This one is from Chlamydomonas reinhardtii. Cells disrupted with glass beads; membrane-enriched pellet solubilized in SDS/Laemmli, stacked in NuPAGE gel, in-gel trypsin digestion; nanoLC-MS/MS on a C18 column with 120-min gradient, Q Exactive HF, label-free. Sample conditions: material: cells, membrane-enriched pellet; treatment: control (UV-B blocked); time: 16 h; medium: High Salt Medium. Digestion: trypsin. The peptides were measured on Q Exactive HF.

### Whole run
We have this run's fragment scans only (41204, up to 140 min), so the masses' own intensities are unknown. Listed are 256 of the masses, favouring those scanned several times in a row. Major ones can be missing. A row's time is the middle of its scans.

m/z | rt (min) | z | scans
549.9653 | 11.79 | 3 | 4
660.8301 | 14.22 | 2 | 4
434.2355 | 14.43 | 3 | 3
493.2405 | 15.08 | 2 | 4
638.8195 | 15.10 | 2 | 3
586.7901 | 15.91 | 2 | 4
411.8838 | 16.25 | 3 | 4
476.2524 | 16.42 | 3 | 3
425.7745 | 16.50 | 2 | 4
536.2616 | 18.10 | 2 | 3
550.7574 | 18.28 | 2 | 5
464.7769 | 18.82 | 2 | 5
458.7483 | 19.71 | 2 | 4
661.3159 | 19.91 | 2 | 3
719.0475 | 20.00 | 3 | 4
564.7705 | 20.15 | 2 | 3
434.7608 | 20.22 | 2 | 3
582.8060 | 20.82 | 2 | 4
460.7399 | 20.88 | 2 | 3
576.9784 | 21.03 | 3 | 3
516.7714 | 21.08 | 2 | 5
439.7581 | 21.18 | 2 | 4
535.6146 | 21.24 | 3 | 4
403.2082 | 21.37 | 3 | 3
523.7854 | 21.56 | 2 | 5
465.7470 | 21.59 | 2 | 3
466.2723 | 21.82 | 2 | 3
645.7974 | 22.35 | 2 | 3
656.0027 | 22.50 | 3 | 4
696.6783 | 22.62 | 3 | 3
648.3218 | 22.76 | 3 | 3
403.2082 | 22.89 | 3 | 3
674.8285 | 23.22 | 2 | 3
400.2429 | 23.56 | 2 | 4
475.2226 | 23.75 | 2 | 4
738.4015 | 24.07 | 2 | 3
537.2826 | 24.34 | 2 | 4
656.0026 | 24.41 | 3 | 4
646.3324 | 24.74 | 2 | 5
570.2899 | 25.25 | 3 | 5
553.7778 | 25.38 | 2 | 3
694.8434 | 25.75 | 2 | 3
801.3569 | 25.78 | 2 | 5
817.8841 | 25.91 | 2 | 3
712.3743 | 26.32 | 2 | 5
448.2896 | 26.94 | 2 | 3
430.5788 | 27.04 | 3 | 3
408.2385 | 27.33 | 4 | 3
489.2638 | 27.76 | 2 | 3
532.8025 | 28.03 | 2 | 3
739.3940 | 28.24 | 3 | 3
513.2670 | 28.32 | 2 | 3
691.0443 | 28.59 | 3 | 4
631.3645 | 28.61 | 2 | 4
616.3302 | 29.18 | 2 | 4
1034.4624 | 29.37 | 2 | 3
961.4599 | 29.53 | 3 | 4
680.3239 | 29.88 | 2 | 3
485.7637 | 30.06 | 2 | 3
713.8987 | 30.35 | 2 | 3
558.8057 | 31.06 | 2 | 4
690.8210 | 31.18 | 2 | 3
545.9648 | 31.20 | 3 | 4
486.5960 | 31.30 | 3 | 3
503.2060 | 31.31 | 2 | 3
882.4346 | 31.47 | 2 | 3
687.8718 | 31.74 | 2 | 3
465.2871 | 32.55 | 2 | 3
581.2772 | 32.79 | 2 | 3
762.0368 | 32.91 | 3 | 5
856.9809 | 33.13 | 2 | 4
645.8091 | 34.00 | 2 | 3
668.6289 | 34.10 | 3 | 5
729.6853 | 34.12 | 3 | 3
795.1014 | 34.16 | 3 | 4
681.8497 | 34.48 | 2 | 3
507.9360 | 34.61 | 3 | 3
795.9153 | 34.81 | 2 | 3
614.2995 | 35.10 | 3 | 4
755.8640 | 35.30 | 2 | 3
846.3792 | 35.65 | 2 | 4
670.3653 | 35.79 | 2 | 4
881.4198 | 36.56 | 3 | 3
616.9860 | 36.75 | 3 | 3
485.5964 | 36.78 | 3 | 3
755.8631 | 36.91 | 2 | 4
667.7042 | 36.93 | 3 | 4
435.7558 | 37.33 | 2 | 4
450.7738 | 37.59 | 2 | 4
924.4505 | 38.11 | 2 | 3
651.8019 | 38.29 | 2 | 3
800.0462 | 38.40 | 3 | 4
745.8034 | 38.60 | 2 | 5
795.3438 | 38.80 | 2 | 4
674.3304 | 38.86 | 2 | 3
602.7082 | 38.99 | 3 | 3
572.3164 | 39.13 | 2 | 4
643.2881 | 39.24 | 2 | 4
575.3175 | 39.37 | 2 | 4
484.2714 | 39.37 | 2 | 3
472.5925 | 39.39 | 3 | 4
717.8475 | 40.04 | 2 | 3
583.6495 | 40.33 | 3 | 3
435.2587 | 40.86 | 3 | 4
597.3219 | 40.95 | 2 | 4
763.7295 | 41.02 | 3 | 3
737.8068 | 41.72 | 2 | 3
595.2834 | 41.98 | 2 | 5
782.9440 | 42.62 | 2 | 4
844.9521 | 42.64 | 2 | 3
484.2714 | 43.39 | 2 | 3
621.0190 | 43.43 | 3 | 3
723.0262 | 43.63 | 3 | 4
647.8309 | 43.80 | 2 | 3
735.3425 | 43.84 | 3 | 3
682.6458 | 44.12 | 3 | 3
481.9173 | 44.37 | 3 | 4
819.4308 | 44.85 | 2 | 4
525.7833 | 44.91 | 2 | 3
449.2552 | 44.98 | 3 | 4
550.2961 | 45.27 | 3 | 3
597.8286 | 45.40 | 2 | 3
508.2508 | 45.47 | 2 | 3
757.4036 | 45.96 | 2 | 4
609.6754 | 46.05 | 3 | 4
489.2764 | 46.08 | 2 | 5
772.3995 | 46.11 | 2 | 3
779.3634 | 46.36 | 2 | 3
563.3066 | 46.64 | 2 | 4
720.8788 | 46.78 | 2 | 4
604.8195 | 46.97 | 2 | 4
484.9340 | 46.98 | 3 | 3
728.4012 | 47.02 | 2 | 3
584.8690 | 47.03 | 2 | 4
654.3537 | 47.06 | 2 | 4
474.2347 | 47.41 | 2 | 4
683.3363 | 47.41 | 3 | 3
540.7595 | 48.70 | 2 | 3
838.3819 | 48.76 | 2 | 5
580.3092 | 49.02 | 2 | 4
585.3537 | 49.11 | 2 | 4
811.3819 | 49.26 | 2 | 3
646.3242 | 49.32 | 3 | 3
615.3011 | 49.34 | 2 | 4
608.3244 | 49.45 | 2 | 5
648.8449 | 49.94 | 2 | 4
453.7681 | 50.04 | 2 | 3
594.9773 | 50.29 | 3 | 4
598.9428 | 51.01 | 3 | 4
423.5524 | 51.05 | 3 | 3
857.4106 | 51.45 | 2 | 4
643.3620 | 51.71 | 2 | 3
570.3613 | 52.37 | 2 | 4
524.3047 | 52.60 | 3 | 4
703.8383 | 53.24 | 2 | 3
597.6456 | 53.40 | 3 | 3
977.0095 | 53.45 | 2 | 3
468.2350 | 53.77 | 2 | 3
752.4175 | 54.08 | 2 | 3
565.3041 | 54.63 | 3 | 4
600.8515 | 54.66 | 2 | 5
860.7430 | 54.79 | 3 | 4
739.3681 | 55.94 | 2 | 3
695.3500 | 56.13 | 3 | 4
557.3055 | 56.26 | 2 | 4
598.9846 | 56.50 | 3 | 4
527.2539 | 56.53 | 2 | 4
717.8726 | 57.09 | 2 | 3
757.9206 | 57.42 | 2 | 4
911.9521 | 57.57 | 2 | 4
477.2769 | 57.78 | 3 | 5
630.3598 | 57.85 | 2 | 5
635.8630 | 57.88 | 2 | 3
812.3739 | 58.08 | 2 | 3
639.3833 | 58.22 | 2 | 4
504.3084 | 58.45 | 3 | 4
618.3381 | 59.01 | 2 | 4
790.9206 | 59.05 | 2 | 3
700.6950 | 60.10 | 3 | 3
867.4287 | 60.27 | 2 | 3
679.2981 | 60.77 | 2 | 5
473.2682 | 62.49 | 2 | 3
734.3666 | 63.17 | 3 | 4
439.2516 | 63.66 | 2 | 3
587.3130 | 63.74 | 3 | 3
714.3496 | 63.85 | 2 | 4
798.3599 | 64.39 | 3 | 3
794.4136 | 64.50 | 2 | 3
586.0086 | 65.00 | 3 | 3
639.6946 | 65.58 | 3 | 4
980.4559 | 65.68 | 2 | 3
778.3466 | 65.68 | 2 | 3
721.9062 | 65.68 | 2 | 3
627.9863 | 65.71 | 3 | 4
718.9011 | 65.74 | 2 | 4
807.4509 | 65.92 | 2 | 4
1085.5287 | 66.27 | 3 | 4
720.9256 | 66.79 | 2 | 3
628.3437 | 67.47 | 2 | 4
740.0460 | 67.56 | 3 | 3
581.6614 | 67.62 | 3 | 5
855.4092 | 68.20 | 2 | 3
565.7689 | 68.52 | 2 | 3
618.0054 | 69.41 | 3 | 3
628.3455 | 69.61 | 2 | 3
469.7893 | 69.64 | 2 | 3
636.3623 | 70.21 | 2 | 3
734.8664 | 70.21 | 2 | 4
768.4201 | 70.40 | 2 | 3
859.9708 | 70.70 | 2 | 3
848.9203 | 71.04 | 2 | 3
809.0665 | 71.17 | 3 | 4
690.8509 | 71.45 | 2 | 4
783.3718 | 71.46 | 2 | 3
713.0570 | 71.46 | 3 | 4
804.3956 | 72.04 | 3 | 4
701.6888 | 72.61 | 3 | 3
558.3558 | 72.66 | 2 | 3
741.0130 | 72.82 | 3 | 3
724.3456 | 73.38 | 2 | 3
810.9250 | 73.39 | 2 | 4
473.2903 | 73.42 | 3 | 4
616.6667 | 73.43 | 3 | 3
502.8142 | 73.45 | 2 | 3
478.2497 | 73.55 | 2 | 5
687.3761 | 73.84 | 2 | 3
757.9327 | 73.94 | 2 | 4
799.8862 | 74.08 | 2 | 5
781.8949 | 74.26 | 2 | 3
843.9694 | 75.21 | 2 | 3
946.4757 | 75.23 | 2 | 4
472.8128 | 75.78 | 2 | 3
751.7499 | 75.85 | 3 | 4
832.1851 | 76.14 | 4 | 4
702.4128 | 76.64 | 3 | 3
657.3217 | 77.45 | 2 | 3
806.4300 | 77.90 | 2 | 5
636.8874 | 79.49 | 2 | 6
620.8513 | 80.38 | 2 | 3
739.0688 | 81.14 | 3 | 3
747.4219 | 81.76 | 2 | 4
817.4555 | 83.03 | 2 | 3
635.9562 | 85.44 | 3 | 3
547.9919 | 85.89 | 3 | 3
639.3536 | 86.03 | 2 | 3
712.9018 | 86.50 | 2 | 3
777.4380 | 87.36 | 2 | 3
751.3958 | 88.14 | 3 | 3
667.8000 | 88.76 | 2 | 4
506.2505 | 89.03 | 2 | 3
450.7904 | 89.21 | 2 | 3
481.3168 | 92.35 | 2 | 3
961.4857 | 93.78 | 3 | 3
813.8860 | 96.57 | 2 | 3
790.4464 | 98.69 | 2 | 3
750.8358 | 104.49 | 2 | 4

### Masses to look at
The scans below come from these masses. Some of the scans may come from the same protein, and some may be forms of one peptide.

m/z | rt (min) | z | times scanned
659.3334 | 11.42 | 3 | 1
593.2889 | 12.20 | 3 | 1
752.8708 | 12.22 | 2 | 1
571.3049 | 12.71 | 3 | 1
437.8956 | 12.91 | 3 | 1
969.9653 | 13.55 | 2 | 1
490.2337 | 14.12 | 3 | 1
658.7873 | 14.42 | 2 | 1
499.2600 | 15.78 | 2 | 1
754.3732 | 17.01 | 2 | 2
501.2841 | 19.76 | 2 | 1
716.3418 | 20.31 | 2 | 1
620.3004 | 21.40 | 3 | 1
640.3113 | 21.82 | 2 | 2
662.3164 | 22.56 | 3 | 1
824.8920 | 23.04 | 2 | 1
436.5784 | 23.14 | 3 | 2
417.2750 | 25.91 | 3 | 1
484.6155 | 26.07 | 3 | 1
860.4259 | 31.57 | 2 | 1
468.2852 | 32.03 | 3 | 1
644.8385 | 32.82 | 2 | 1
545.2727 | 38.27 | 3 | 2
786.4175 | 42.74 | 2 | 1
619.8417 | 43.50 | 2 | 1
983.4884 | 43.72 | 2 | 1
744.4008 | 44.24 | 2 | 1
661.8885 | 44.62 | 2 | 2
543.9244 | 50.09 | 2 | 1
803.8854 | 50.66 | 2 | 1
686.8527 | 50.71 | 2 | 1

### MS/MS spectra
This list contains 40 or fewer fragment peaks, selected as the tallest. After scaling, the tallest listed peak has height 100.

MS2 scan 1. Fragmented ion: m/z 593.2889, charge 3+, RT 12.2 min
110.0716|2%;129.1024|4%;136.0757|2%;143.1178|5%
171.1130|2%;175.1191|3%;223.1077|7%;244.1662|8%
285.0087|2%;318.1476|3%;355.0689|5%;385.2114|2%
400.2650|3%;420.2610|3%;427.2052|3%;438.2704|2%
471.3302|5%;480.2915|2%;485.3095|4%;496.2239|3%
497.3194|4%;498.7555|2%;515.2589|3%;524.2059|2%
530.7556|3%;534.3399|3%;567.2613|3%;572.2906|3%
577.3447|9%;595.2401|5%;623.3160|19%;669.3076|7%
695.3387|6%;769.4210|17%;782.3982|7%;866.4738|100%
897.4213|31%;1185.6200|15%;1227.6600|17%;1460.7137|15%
Interpretation: GLM[Oxidation]AADEAHPPQTAQPK
Probability correct: 0.90
From: UspA domain-containing protein (CHLRE_07g356850v5, A0A2K3DLP2)
Assignments:
110.0716,immonium H
129.1024,y1-H2O
143.1178,a2
171.1130,b2
244.1662,y2
318.1476,b3
385.2114,y7²⁺
496.2239,b10-H2O²⁺
623.3160,int. PPQTAQ
695.3387,y13²⁺
769.4210,y7
866.4738,y8
1460.7137,y14

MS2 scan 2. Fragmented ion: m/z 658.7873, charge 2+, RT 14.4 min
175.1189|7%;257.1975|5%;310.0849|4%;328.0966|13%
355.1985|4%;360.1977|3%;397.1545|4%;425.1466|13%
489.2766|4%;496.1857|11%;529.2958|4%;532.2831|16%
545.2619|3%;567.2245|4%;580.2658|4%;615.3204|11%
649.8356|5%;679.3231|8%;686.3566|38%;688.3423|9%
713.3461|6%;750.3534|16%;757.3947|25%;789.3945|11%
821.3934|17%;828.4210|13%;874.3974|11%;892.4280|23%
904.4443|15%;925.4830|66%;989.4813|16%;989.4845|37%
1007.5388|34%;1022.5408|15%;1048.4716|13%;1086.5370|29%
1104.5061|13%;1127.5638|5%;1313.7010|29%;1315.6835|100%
Interpretation: C[Pyro-carbamidomethyl]SPPAAAM[Oxidation]ATANR
Probability correct: 0.75
Other possibilities: other, probability 0.25
From: Uncharacterized protein (CHLRE_12g536800v5, A8IVH2), if the peptide is right
Assignments:
175.1189,y1
310.0849,b3-H2O
328.0966,b3
360.1977,y3
397.1545,a4
425.1466,b4
496.1857,b5
532.2831,y5
567.2245,b6
615.3204,y6-CH4SO
679.3231,y6
686.3566,y7-CH4SO
750.3534,y7
757.3947,y8-CH4SO
821.3934,y8
892.4280,y9
925.4830,y10-CH4SO
989.4845,y10
1022.5408,y11-CH4SO
1086.5370,y11

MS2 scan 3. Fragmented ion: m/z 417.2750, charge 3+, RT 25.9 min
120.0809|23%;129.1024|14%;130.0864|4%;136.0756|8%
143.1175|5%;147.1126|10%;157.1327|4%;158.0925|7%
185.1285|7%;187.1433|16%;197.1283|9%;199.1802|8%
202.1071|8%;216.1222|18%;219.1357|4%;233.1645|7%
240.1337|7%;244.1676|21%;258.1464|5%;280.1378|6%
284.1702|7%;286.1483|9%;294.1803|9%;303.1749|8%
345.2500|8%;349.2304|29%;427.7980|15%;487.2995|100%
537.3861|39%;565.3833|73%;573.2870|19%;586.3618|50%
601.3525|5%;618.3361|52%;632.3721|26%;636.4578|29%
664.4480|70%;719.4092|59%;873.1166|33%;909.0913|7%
Interpretation: VIRPVVVALQR
Probability correct: 0.90
From: Uncharacterized protein (CHLRE_19g751197v5, A0A2K3CNG0)
Assignments:
158.0925,y1-NH3
286.1483,y2-NH3
303.1749,y2
487.2995,y4
537.3861,a5
565.3833,b5
586.3618,y5
636.4578,a6
664.4480,b6

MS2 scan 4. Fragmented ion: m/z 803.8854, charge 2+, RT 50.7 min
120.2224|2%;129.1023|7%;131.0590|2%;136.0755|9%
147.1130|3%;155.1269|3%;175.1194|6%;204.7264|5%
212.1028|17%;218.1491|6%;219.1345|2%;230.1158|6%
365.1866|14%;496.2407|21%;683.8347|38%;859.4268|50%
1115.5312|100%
Interpretation: GTAYVVYEDIYDAK
Probability correct: 0.90
From: Uncharacterized protein (CHLRE_03g158950v5, A8J7F5)
Assignments:
129.1023,y1-H2O
136.0755,immonium Y
147.1130,y1
212.1028,b3-H2O
218.1491,y2
230.1158,b3
496.2407,y4
1115.5312,y9

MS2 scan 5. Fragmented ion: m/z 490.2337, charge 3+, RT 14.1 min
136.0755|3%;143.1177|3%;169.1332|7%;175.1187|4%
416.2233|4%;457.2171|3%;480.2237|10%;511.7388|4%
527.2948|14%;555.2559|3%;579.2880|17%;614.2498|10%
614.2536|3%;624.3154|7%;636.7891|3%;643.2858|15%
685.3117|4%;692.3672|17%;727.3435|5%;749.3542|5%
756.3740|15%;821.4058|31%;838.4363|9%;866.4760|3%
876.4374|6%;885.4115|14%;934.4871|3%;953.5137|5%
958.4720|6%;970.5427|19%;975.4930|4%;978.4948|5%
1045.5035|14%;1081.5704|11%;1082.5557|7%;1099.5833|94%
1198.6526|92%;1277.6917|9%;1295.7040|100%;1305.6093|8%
Interpretation: VPYSHELYAM[Oxidation]SR
Probability correct: 0.90
From: Putative NADH:ubiquinone oxidoreductase 12.5 kDa subunit (CHLRE_07g333900v5, Q6V504)
Assignments:
136.0755,immonium Y
169.1332,a2
175.1187,y1
416.2233,y4-CH4SO
480.2237,y4
511.7388,y8²⁺
555.2559,y9²⁺
579.2880,y5-CH4SO
636.7891,y10²⁺
643.2858,y5
685.3117,y11²⁺
692.3672,y6-CH4SO
756.3740,y6
885.4115,y7
958.4720,y8-CH4SO
1045.5035,y9-CH4SO

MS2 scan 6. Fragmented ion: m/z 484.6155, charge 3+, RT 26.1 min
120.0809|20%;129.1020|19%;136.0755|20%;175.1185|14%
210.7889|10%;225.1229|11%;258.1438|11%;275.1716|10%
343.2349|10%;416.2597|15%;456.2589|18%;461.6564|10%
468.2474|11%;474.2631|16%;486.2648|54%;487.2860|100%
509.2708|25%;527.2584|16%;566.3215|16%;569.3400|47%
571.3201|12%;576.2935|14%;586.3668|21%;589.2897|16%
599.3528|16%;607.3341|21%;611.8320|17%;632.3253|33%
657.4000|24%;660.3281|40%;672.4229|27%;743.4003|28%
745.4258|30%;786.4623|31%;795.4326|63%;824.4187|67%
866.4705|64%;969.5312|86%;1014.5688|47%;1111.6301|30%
Interpretation: LRGELPEAVALQR
Probability correct: 0.99
From: Uncharacterized protein (CHLRE_06g268800v5, A0A2K3DN83)
Assignments:
175.1185,y1
416.2597,y3
456.2589,b4
468.2474,int. PEAVA
474.2631,b9-H2O²⁺
566.3215,b11-H2O²⁺
569.3400,b5
586.3668,y5
657.4000,y6
795.4326,b7
866.4705,b8

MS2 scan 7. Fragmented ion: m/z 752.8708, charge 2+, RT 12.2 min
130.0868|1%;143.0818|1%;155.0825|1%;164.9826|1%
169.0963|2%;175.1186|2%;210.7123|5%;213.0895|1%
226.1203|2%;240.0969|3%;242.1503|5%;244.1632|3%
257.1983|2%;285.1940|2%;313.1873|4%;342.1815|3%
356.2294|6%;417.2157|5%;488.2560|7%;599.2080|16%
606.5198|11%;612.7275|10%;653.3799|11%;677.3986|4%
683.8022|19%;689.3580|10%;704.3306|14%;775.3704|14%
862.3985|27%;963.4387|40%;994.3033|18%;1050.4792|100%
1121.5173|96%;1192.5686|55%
Interpretation: AGLAAASTSASEANQR
Probability correct: 0.99
From: Uncharacterized protein (CHLRE_06g259100v5, A0A2K3DMK6)
Assignments:
143.0818,int. AA
175.1186,y1
242.1503,b3
285.1940,a4
313.1873,b4
417.2157,y3
488.2560,y4
704.3306,y6
775.3704,y7
862.3985,y8
963.4387,y9
1050.4792,y10
1121.5173,y11
1192.5686,y12

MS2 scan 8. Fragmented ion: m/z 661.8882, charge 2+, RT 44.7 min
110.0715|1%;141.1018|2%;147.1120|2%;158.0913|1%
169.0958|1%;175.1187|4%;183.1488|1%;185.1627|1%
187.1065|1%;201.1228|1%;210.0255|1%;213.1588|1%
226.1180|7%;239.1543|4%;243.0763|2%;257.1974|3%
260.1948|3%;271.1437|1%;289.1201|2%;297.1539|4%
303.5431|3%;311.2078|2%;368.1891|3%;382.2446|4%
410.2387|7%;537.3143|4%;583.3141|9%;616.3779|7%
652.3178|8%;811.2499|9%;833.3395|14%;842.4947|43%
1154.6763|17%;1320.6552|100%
Interpretation: APGALAPASDLVLK
Probability correct: 0.99
From: Uncharacterized protein (CHLRE_19g751197v5, A0A2K3CNG0)
Assignments:
141.1018,a2
147.1120,y1
169.0958,b2
226.1180,b3
260.1948,y2
297.1539,b4
382.2446,a5
410.2387,b5
842.4947,y8
1154.6763,y12

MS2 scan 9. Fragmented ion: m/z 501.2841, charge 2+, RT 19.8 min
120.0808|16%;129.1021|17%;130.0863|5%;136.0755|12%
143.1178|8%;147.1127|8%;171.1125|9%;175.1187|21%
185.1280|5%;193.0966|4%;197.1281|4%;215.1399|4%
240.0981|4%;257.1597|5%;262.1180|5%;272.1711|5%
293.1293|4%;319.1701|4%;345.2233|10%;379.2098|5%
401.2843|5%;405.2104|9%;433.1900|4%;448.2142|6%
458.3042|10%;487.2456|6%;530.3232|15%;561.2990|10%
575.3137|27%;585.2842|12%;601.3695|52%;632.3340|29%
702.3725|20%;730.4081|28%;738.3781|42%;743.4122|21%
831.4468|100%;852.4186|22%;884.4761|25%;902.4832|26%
Interpretation: VATEAELLR
Probability correct: 0.99
From: Uncharacterized protein (CHLRE_16g659850v5, A0A2K3CTG0)
Assignments:
143.1178,a2
171.1125,b2
175.1187,y1
257.1597,y4-NH3²⁺
401.2843,y3
530.3232,y4
601.3695,y5
730.4081,y6
831.4468,y7
884.4761,y8-H2O
902.4832,y8
Likely interfering peptide: FNYGITER (2+, m/z 500.25): b2 262.1180, y3 405.2104, y5 575.3137, y6 738.3781, y7 852.4186

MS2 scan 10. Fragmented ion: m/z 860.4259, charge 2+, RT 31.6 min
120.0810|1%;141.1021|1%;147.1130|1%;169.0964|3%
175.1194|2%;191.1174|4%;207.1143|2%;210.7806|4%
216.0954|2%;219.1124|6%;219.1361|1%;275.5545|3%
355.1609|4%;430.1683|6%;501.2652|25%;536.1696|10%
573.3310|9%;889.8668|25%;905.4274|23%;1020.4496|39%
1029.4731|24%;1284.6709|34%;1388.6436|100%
Interpretation: FAIPATVDESSTPEQK
Probability correct: 0.90
From: USP domain-containing protein (CHLRE_12g508250v5, A0A2K3D2Q9)
Assignments:
120.0810,immonium F
141.1021,int. PA-CO
147.1130,y1
169.0964,int. PA
191.1174,a2
219.1124,b2
355.1609,int. PEQ
501.2652,y4
905.4274,y8
1020.4496,y9
1388.6436,y13

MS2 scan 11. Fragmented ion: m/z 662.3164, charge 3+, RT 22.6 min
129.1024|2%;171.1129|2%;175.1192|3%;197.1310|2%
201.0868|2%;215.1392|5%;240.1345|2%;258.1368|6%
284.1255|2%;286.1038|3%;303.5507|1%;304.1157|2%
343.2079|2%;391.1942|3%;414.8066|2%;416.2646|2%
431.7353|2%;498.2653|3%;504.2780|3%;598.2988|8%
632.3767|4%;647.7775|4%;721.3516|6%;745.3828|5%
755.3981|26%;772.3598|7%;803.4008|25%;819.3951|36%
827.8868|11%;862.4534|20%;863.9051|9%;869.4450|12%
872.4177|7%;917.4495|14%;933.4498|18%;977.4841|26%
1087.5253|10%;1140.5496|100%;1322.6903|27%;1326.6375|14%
Interpretation: ELAETDSVYDTEKLSER
Probability correct: 0.99
From: RuBisCO large subunit-binding protein subunit alpha, chloroplastic (Q42694)
Assignments:
175.1192,y1
201.0868,int. AE
215.1392,a2
286.1038,int. TDS-H2O
304.1157,int. TDS
391.1942,y3
431.7353,y7²⁺
504.2780,y4
632.3767,y5
721.3516,y12²⁺
827.8868,y14-NH3²⁺
862.4534,y7
977.4841,y8
1140.5496,y9
1326.6375,y11

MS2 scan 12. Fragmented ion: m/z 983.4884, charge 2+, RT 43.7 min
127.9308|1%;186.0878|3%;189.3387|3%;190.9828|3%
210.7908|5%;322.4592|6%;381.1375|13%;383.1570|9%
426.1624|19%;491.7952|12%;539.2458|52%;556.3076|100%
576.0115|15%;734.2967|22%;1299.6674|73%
Interpretation: [Gln->pyro-Glu]-QEANLQPNVTFGQPPNTK
Probability correct: 0.60
Other possibilities: other, probability 0.40
From: C2 domain-containing protein (CHLRE_12g498950v5, A8JGI8), if the peptide is right
Assignments:
186.0878,int. AN
426.1624,b4
539.2458,b5
556.3076,y5
1299.6674,y12

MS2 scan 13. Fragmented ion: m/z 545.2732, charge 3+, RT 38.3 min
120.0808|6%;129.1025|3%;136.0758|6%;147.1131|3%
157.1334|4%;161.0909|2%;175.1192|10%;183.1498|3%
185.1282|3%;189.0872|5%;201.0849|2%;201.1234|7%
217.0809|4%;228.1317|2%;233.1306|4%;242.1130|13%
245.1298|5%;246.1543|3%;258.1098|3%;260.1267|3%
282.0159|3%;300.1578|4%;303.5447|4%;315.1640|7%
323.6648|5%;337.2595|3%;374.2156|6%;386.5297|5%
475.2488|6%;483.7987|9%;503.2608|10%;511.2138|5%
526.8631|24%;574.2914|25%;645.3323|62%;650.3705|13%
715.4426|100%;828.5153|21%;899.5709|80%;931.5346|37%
Interpretation: SELSSTAEALAAEQAR
Probability correct: 0.90
From: Uncharacterized protein (CHLRE_06g259100v5, A0A2K3DMK6)
Assignments:
175.1192,y1
189.0872,a2
217.0809,b2
242.1130,int. STA-H2O
246.1543,y2
260.1267,int. STA
374.2156,y3
503.2608,y4
574.2914,y5
645.3323,y6

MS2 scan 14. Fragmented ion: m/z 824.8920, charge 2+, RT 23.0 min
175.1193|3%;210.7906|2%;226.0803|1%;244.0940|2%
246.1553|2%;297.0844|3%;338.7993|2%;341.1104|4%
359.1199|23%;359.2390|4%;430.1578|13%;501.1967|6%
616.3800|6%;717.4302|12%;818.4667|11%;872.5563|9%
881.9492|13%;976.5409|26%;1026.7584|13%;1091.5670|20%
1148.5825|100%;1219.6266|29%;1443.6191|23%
Interpretation: [Formyl]-TNDAAGDGTTTASVLAR
Probability correct: 0.85
Other possibilities: other, probability 0.15
From: RuBisCO large subunit-binding protein subunit alpha, chloroplastic (Q42694)
Assignments:
175.1193,y1
226.0803,b2-H2O
244.0940,b2
246.1553,y2
341.1104,b3-H2O
359.1199,b3
359.2390,y3
430.1578,b4
501.1967,b5
616.3800,y6
717.4302,y7
818.4667,y8
976.5409,y10
1091.5670,y11
1148.5825,y12
1219.6266,y13

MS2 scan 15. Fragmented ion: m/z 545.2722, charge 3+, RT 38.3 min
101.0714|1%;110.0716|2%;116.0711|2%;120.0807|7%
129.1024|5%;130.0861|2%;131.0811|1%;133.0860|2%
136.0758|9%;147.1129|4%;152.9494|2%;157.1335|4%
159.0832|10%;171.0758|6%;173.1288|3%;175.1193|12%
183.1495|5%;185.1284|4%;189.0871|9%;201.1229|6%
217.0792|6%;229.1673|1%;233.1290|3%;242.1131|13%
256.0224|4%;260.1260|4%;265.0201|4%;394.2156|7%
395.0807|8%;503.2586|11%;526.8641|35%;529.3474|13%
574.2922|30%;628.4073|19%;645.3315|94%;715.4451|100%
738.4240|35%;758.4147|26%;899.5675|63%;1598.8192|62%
Same precursor as scan 13 and at about the same time. Shared peaks include scan 13's b2, y1, y4, y5 and y6.
Interpretation: SELSSTAEALAAEQAR
Probability correct: 0.90
From: Uncharacterized protein (CHLRE_06g259100v5, A0A2K3DMK6)
Assignments:
101.0714,immonium Q
175.1193,y1
189.0871,a2
217.0792,b2
242.1131,int. STA-H2O
260.1260,int. STA
503.2586,y4
574.2922,y5
645.3315,y6
758.4147,y7

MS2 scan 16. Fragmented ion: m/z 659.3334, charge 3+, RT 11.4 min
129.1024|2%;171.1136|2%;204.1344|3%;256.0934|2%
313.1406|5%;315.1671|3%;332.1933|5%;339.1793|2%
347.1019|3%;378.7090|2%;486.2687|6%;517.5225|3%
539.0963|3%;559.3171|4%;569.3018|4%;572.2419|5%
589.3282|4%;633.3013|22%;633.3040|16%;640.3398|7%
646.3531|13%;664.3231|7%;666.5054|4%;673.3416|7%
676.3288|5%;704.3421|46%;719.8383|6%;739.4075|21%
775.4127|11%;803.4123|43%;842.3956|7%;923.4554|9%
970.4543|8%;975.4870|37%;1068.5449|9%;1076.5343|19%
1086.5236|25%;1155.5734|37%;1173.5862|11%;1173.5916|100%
Interpretation: KSGVNM[Oxidation]AVPTGGSQSNIQGK
Probability correct: 0.99
From: Uncharacterized protein (CHLRE_02g077850v5, A0A2K3E0A7)
Assignments:
129.1024,y1-H2O
171.1136,int. AV
204.1344,y2
315.1671,y3-NH3
332.1933,y3
486.2687,b5
559.3171,y5
569.3018,b6-CH4SO
633.3013,b6
640.3398,b7-CH4SO
646.3531,y6
704.3421,b7
739.4075,b8-CH4SO
775.4127,a8
803.4123,b8
975.4870,y10
1076.5343,y11
1155.5734,y12-H2O
1173.5862,y12

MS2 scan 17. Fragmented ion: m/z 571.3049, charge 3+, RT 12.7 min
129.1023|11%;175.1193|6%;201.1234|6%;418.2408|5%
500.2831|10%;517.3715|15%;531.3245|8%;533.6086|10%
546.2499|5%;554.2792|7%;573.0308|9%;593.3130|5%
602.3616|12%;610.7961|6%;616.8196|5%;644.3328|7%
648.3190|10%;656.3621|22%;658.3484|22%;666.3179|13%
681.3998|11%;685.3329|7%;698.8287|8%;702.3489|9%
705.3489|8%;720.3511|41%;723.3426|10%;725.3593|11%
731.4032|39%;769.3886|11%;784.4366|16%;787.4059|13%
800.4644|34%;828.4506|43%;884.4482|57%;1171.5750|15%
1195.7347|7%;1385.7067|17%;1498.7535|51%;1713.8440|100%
Interpretation: RVATLGTEPESAGPAGAK
Probability correct: 0.90
From: C2 domain-containing protein (CHLRE_12g498950v5, A8JGI8)
Assignments:
129.1023,y1-H2O
201.1234,y2-NH3
500.2831,y6
658.3484,y8
681.3998,b7-H2O
720.3511,y16-NH3²⁺
769.3886,y9-H2O
787.4059,y9
800.4644,a8
828.4506,b8
884.4482,y10
1171.5750,y13
1385.7067,y15

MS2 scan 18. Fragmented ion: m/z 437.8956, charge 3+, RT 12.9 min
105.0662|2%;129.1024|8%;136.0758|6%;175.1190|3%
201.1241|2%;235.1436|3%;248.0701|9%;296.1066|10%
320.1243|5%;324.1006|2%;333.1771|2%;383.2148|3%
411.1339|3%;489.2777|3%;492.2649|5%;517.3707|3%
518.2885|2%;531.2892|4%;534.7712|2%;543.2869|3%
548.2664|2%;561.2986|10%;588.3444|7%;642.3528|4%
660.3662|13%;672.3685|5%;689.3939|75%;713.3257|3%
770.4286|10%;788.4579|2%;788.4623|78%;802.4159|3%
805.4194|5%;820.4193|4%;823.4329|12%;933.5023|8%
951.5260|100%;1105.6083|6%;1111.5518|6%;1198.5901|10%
Interpretation: ISC[Carbamidomethyl]YVTVRGEK
Probability correct: 0.99
From: Large ribosomal subunit protein uL5 (RPL11, P50881)
Assignments:
129.1024,y1-H2O
136.0758,immonium Y
201.1241,b2
248.0701,int. SC[Carbamidomethyl]
296.1066,int. C[Carbamidomethyl]Y-CO
324.1006,int. C[Carbamidomethyl]Y
333.1771,y3
411.1339,int. SC[Carbamidomethyl]Y
489.2777,y4
588.3444,y5
672.3685,y6-NH3
689.3939,y6
788.4623,y7
951.5260,y8
1111.5518,y9
1198.5901,y10

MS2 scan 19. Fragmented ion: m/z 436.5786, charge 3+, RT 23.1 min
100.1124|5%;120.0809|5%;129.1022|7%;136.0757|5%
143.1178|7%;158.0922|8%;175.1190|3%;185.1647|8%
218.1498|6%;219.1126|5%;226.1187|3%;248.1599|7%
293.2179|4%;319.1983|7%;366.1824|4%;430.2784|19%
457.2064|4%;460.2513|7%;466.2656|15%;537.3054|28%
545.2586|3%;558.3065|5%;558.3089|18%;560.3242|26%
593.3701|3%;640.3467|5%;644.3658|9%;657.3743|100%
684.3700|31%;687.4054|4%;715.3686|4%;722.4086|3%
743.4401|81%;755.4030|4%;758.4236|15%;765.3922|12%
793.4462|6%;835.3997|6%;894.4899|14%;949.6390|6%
Interpretation: GLDKTAEYLVAK
Probability correct: 0.90
From: RuBisCO large subunit-binding protein subunit alpha, chloroplastic (Q42694)
Assignments:
129.1022,y1-H2O
136.0757,immonium Y
143.1178,a2
218.1498,y2
593.3701,y5
715.3686,b7
722.4086,y6
793.4462,y7
894.4899,y8

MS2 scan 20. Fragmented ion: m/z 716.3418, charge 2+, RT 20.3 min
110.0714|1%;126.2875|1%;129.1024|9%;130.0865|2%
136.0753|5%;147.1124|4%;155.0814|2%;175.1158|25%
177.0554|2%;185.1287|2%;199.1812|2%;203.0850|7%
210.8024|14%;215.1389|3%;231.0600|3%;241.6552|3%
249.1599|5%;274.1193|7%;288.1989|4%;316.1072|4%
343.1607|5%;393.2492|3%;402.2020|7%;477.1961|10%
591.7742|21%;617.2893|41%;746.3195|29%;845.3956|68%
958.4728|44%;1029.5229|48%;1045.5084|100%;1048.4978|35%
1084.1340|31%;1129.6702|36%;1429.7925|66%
Interpretation: unknown

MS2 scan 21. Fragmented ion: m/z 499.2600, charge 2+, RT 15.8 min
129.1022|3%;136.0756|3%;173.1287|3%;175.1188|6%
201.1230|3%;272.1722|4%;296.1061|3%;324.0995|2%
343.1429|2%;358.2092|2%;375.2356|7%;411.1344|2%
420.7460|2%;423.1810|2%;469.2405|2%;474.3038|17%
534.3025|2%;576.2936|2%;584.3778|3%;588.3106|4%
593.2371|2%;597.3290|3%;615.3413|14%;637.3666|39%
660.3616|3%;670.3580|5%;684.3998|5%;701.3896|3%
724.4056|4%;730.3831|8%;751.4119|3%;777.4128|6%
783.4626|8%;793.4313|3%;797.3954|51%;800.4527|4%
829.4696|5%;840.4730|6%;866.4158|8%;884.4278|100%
Against scan 18, the neutral mass is about 314.16 Da lighter. Recurring here: scan 18's b2. Shifted by that mass: scan 18's y4 to 175.1188 (y1 here), y6 to 375.2356 (y3 here), y7 to 474.3038 (y4 here), y8 to 637.3666 (y5 here), y9 to 797.3954 (y6 here).
Interpretation: ISC[Carbamidomethyl]YVTVR
Probability correct: 0.99
From: Large ribosomal subunit protein uL5 (RPL11, P50881)
Assignments:
136.0756,immonium Y
173.1287,a2
175.1188,y1
201.1230,b2
296.1061,int. C[Carbamidomethyl]Y-CO
324.0995,int. C[Carbamidomethyl]Y
343.1429,b3-H2O
358.2092,y3-NH3
375.2356,y3
411.1344,int. SC[Carbamidomethyl]Y
474.3038,y4
637.3666,y5
797.3954,y6
866.4158,y7-H2O
884.4278,y7

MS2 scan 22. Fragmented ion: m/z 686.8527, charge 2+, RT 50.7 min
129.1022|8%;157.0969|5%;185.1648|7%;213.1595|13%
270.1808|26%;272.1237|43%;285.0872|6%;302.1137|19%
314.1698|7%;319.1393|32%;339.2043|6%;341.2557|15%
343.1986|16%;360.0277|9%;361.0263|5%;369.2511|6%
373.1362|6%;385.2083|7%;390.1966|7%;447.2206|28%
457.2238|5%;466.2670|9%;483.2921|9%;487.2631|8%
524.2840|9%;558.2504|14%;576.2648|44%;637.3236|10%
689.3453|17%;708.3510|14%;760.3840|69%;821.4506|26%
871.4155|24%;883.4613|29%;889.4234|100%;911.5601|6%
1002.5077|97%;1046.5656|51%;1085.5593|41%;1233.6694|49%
Interpretation: VGDVLEAIEGGADK
Probability correct: 0.99
From: Uncharacterized protein (CHLRE_13g567600v5, A8HRZ4)
Assignments:
129.1022,a2
157.0969,b2
185.1648,int. VL-CO
213.1595,int. VL
272.1237,b3
314.1698,int. LEA
385.2083,int. GDVL
390.1966,y4
447.2206,y5
466.2670,b5-H2O
558.2504,y6-H2O
576.2648,y6
637.3236,y13²⁺
689.3453,y7
760.3840,y8
871.4155,y9-H2O
889.4234,y9
1002.5077,y10

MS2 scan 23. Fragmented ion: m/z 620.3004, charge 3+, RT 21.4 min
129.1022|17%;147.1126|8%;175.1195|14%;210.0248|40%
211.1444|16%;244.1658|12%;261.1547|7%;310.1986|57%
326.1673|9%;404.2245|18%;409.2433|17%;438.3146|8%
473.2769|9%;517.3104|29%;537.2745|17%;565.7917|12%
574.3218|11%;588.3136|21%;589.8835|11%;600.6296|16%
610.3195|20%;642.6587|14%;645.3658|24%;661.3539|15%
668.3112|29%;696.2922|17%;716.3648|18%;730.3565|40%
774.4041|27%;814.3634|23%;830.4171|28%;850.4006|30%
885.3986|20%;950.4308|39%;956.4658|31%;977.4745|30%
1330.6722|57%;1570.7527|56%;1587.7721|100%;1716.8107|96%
Interpretation: AAEQEAREAEEQLSAAR
Probability correct: 0.99
From: Uncharacterized protein (CHLRE_06g259100v5, A0A2K3DMK6)
Assignments:
175.1195,y1
404.2245,y4
517.3104,y5
645.3658,y6
730.3565,y13²⁺
774.4041,y7
850.4006,y15-NH3²⁺
885.3986,b8
956.4658,y9-H2O
1330.6722,y12
1570.7527,y14-NH3
1587.7721,y14
1716.8107,y15

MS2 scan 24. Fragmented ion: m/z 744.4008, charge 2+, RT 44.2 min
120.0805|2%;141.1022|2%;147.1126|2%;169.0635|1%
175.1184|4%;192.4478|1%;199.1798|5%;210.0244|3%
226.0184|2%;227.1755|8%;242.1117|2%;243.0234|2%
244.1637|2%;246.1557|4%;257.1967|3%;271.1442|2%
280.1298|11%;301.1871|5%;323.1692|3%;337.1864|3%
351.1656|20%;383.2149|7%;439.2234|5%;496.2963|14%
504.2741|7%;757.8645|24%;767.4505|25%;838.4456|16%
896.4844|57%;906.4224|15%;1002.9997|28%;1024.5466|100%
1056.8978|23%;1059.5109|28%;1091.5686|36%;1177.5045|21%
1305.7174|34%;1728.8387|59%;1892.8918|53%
Interpretation: [Gln->pyro-Glu]-QAPALQESALLHAR
Probability correct: 0.99
From: Uncharacterized protein (CHLRE_06g268800v5, A0A2K3DN83)
Assignments:
175.1184,y1
199.1798,int. LL-CO
227.1755,int. LL
246.1557,y2
280.1298,b3
323.1692,a4
351.1656,b4
383.2149,y3
496.2963,y4
504.2741,y9-NH3²⁺
767.4505,y7
896.4844,y8
1024.5466,y9
1305.7174,y12

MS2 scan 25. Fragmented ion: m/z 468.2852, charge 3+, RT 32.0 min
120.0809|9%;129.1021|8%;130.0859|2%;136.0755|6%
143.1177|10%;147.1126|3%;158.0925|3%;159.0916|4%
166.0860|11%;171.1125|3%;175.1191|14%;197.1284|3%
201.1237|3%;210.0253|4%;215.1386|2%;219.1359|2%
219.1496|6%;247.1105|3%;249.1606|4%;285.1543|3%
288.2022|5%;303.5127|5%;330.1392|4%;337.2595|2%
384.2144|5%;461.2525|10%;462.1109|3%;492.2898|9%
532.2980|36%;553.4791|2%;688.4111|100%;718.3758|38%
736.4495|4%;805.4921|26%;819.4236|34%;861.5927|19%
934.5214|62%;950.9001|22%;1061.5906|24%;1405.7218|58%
Interpretation: GLAVKEFELIRK
Probability correct: 0.55
Other possibilities: other, probability 0.45
From: Large ribosomal subunit protein uL5 (RPL11, P50881), if the peptide is right
Assignments:
120.0809,immonium F
129.1021,y1-H2O
130.0859,y1-NH3
143.1177,a2
147.1126,y1
171.1125,b2
805.4921,y6
934.5214,y7

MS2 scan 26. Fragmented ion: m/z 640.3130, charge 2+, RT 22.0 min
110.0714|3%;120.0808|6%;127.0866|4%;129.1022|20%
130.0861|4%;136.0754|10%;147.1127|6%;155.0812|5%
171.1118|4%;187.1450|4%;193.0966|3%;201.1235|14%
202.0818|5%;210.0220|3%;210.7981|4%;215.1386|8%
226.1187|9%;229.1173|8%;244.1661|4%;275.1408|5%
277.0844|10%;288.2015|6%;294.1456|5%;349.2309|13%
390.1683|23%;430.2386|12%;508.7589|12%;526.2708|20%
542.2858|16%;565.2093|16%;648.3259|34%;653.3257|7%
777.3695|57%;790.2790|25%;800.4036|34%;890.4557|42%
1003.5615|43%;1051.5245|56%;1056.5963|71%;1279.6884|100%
Interpretation: M[Oxidation]ELLEGSSELR
Probability correct: 0.99
From: C2 domain-containing protein (CHLRE_12g498950v5, A8JGI8)
Assignments:
277.0844,b2
288.2015,y2
390.1683,b3
648.3259,y6
777.3695,y7
890.4557,y8

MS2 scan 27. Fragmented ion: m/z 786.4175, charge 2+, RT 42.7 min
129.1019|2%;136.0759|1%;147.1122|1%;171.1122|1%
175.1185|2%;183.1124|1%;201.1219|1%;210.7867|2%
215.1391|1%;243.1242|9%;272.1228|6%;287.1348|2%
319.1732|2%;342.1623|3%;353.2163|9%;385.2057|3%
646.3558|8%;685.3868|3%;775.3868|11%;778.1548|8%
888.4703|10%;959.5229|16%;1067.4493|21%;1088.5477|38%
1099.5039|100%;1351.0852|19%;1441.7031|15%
Compared with scan 22, the neutral mass is about 199.13 Da heavier. The peaks in common include that scan's b3. Shifted by that mass: that scan's y5 to 646.3558 (y7 here), y6 to 775.3868 (y8 here), y7 to 888.4703 (y9 here), y8 to 959.5229 (y10 here), y9 to 1088.5477 (y11 here).
Interpretation: VGDVLEAIEGGADKAK
Probability correct: 0.90
From: Uncharacterized protein (CHLRE_13g567600v5, A8HRZ4)
Assignments:
129.1019,a2
147.1122,y1
201.1219,y2-NH3
272.1228,b3
385.2057,int. GDVL
646.3558,y7
775.3868,y8
888.4703,y9
959.5229,y10
1088.5477,y11

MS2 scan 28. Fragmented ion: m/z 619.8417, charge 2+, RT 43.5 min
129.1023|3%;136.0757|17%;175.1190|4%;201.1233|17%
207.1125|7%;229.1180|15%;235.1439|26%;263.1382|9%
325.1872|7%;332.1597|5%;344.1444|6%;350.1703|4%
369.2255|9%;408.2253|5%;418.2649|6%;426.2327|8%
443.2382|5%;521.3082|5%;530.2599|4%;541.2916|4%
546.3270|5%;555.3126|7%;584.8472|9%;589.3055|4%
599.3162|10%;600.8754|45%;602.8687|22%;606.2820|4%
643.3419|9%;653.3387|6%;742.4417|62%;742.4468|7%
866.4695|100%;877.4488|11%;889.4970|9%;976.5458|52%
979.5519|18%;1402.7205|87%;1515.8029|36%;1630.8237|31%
Interpretation: YVSFPVQTLGK
Probability correct: 0.99
From: Uncharacterized protein (CHLRE_06g260100v5, A0A2K3DML1)
Assignments:
129.1023,y1-H2O
136.0757,immonium Y
235.1439,a2
263.1382,b2
332.1597,b3-H2O
350.1703,b3
418.2649,y4
546.3270,y5
742.4468,y7
976.5458,y9

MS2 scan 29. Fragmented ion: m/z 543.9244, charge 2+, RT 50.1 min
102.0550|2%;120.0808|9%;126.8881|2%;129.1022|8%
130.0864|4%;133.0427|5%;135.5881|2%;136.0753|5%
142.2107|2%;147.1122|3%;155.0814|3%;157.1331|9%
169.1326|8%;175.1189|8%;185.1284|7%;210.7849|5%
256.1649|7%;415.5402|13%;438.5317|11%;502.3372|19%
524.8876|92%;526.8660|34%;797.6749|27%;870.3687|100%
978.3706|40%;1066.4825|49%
Interpretation: unassigned

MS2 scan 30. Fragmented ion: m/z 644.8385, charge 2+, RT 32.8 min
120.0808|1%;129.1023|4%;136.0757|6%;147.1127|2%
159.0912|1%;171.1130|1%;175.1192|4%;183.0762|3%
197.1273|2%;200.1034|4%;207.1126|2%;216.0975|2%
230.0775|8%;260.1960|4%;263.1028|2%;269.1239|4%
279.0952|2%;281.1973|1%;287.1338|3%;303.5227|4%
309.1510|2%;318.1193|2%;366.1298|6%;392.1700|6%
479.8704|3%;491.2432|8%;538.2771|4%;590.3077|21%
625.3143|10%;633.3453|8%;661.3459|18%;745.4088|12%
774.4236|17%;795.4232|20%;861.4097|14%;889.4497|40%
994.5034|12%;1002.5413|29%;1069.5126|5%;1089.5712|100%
Interpretation: AQSIDLAVVGC[Carbamidomethyl]R
Probability correct: 0.99
From: UspA domain-containing protein (CHLRE_07g356850v5, A0A2K3DLP2)
Assignments:
171.1130,int. AV
175.1192,y1
183.0762,b2-NH3
200.1034,b2
216.0975,int. QS
269.1239,b3-H2O
287.1338,b3
318.1193,y2-NH3
392.1700,y3
491.2432,y4
590.3077,y5
661.3459,y6
774.4236,y7
889.4497,y8
1002.5413,y9
1089.5712,y10

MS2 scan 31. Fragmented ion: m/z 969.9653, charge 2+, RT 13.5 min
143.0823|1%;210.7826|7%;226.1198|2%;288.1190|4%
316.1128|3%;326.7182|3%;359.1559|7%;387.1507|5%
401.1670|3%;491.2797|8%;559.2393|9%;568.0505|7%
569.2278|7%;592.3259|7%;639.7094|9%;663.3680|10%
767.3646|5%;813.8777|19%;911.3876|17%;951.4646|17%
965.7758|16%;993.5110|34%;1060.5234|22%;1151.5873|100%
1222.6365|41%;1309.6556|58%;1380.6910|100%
Interpretation: AATDAEASASASAATATATTAK
Probability correct: 0.90
From: Uncharacterized protein (CHLRE_06g296500v5, A8IPD5)
Assignments:
143.0823,b2
226.1198,b3-H2O
288.1190,int. ATD
316.1128,int. DAE
359.1559,b4
387.1507,int. DAEA
491.2797,y5
559.2393,b6
592.3259,y6
663.3680,y7
993.5110,y11
1151.5873,y13
1222.6365,y14
1309.6556,y15
1380.6910,y16

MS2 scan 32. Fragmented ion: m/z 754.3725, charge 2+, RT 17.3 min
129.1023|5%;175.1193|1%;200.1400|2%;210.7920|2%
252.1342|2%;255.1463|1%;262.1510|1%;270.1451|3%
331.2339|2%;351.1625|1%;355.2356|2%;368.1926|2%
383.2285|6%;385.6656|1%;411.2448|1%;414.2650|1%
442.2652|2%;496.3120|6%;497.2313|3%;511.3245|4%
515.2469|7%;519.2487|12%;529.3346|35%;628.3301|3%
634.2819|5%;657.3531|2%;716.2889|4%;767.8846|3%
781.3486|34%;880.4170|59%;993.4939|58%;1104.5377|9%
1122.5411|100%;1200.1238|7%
Interpretation: ADAKEIVFDQESR
Probability correct: 0.99
From: RuBisCO large subunit-binding protein subunit alpha, chloroplastic (Q42694)
Assignments:
175.1193,y1
200.1400,int. AK
262.1510,y2
368.1926,b4-H2O
442.2652,int. AKEI
497.2313,b5-H2O
515.2469,b5
519.2487,y4
628.3301,b6
634.2819,y5
781.3486,y6
880.4170,y7
993.4939,y8
1104.5377,y9-H2O
1122.5411,y9

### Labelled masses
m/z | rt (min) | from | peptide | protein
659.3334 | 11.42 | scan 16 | KSGVNM[Oxidation]AVPTGGSQSNIQGK | Uncharacterized protein (A0A2K3E0A7)
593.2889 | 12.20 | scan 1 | GLM[Oxidation]AADEAHPPQTAQPK | UspA domain-containing protein (A0A2K3DLP2)
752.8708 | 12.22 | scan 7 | AGLAAASTSASEANQR | Uncharacterized protein (A0A2K3DMK6)
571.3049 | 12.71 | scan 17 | RVATLGTEPESAGPAGAK | C2 domain-containing protein (A8JGI8)
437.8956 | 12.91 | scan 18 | ISC[Carbamidomethyl]YVTVRGEK | RPL11
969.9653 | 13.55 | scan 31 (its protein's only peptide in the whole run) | AATDAEASASASAATATATTAK | Uncharacterized protein (A8IPD5) (rests on one peptide)
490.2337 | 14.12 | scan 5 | VPYSHELYAM[Oxidation]SR | Putative NADH:ubiquinone oxidoreductase 12.5 kDa subunit (Q6V504)
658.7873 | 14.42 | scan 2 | C[Pyro-carbamidomethyl]SPPAAAM[Oxidation]ATANR (uncertain) | Uncharacterized protein (A8IVH2), if the peptide is right
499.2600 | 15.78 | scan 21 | ISC[Carbamidomethyl]YVTVR | RPL11
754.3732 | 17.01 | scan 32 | ADAKEIVFDQESR | RuBisCO large subunit-binding protein subunit alpha, chloroplastic (Q42694)
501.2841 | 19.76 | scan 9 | VATEAELLR | Uncharacterized protein (A0A2K3CTG0)
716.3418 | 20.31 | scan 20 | no label | -
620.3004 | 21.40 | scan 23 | AAEQEAREAEEQLSAAR | Uncharacterized protein (A0A2K3DMK6)
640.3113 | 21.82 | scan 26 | M[Oxidation]ELLEGSSELR | C2 domain-containing protein (A8JGI8)
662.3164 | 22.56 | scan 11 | ELAETDSVYDTEKLSER | RuBisCO large subunit-binding protein subunit alpha, chloroplastic (Q42694)
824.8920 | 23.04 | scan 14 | [Formyl]-TNDAAGDGTTTASVLAR | RuBisCO large subunit-binding protein subunit alpha, chloroplastic (Q42694)
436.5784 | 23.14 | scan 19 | GLDKTAEYLVAK | RuBisCO large subunit-binding protein subunit alpha, chloroplastic (Q42694)
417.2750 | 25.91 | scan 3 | VIRPVVVALQR | Uncharacterized protein (A0A2K3CNG0)
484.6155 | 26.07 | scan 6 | LRGELPEAVALQR | Uncharacterized protein (A0A2K3DN83)
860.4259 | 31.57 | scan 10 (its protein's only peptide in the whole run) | FAIPATVDESSTPEQK | USP domain-containing protein (A0A2K3D2Q9) (rests on one peptide)
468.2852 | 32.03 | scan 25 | GLAVKEFELIRK (uncertain) | RPL11, if the peptide is right
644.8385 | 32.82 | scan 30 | AQSIDLAVVGC[Carbamidomethyl]R | UspA domain-containing protein (A0A2K3DLP2)
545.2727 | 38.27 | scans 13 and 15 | SELSSTAEALAAEQAR | Uncharacterized protein (A0A2K3DMK6)
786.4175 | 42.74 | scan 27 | VGDVLEAIEGGADKAK | Uncharacterized protein (A8HRZ4)
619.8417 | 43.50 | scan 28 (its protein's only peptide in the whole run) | YVSFPVQTLGK | Uncharacterized protein (A0A2K3DML1) (rests on one peptide)
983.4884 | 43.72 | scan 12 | [Gln->pyro-Glu]-QEANLQPNVTFGQPPNTK (uncertain) | C2 domain-containing protein (A8JGI8), if the peptide is right
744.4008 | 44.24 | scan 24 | [Gln->pyro-Glu]-QAPALQESALLHAR | Uncharacterized protein (A0A2K3DN83)
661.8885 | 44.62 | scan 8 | APGALAPASDLVLK | Uncharacterized protein (A0A2K3CNG0)
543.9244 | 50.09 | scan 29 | no label | -
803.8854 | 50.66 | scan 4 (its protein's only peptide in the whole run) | GTAYVVYEDIYDAK | Uncharacterized protein (A8J7F5) (rests on one peptide)
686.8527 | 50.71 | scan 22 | VGDVLEAIEGGADK | Uncharacterized protein (A8HRZ4)

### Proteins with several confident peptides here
- Scans 1 and 30: 2 peptides of UspA domain-containing protein (CHLRE_07g356850v5, A0A2K3DLP2). These scans cover residues 124-135 and 178-194 of its 399 residues.
- Scans 3 and 8: 2 peptides of Uncharacterized protein (CHLRE_19g751197v5, A0A2K3CNG0). These scans cover residues 179-192 and 902-912 of its 1546 residues.
- Scans 6 and 24: 2 peptides of Uncharacterized protein (CHLRE_06g268800v5, A0A2K3DN83). These scans cover residues 526-539 and 918-930 of its 1355 residues.
- Scans 7, 13, 15 and 23: 3 peptides of Uncharacterized protein (CHLRE_06g259100v5, A0A2K3DMK6). These scans cover residues 674-689, 905-920 and 965-981 of its 1304 residues.
- Scans 11, 14, 19 and 32: 4 peptides of RuBisCO large subunit-binding protein subunit alpha, chloroplastic (Q42694). These scans cover residues 34-46, 114-130, 152-163 and 385-401 of its 580 residues.
- Scans 17 and 26: 2 peptides of C2 domain-containing protein (CHLRE_12g498950v5, A8JGI8). These scans cover residues 73-83 and 191-208 of its 240 residues. Scan 12 may belong here too.
- Scans 18 and 21: 2 peptides of Large ribosomal subunit protein uL5 (RPL11, P50881). These scans cover residues 57-67 of its 170 residues. Scan 25 may belong here too.
- Scans 22 and 27: 2 peptides of Uncharacterized protein (CHLRE_13g567600v5, A8HRZ4). These scans cover residues 157-172 of its 175 residues.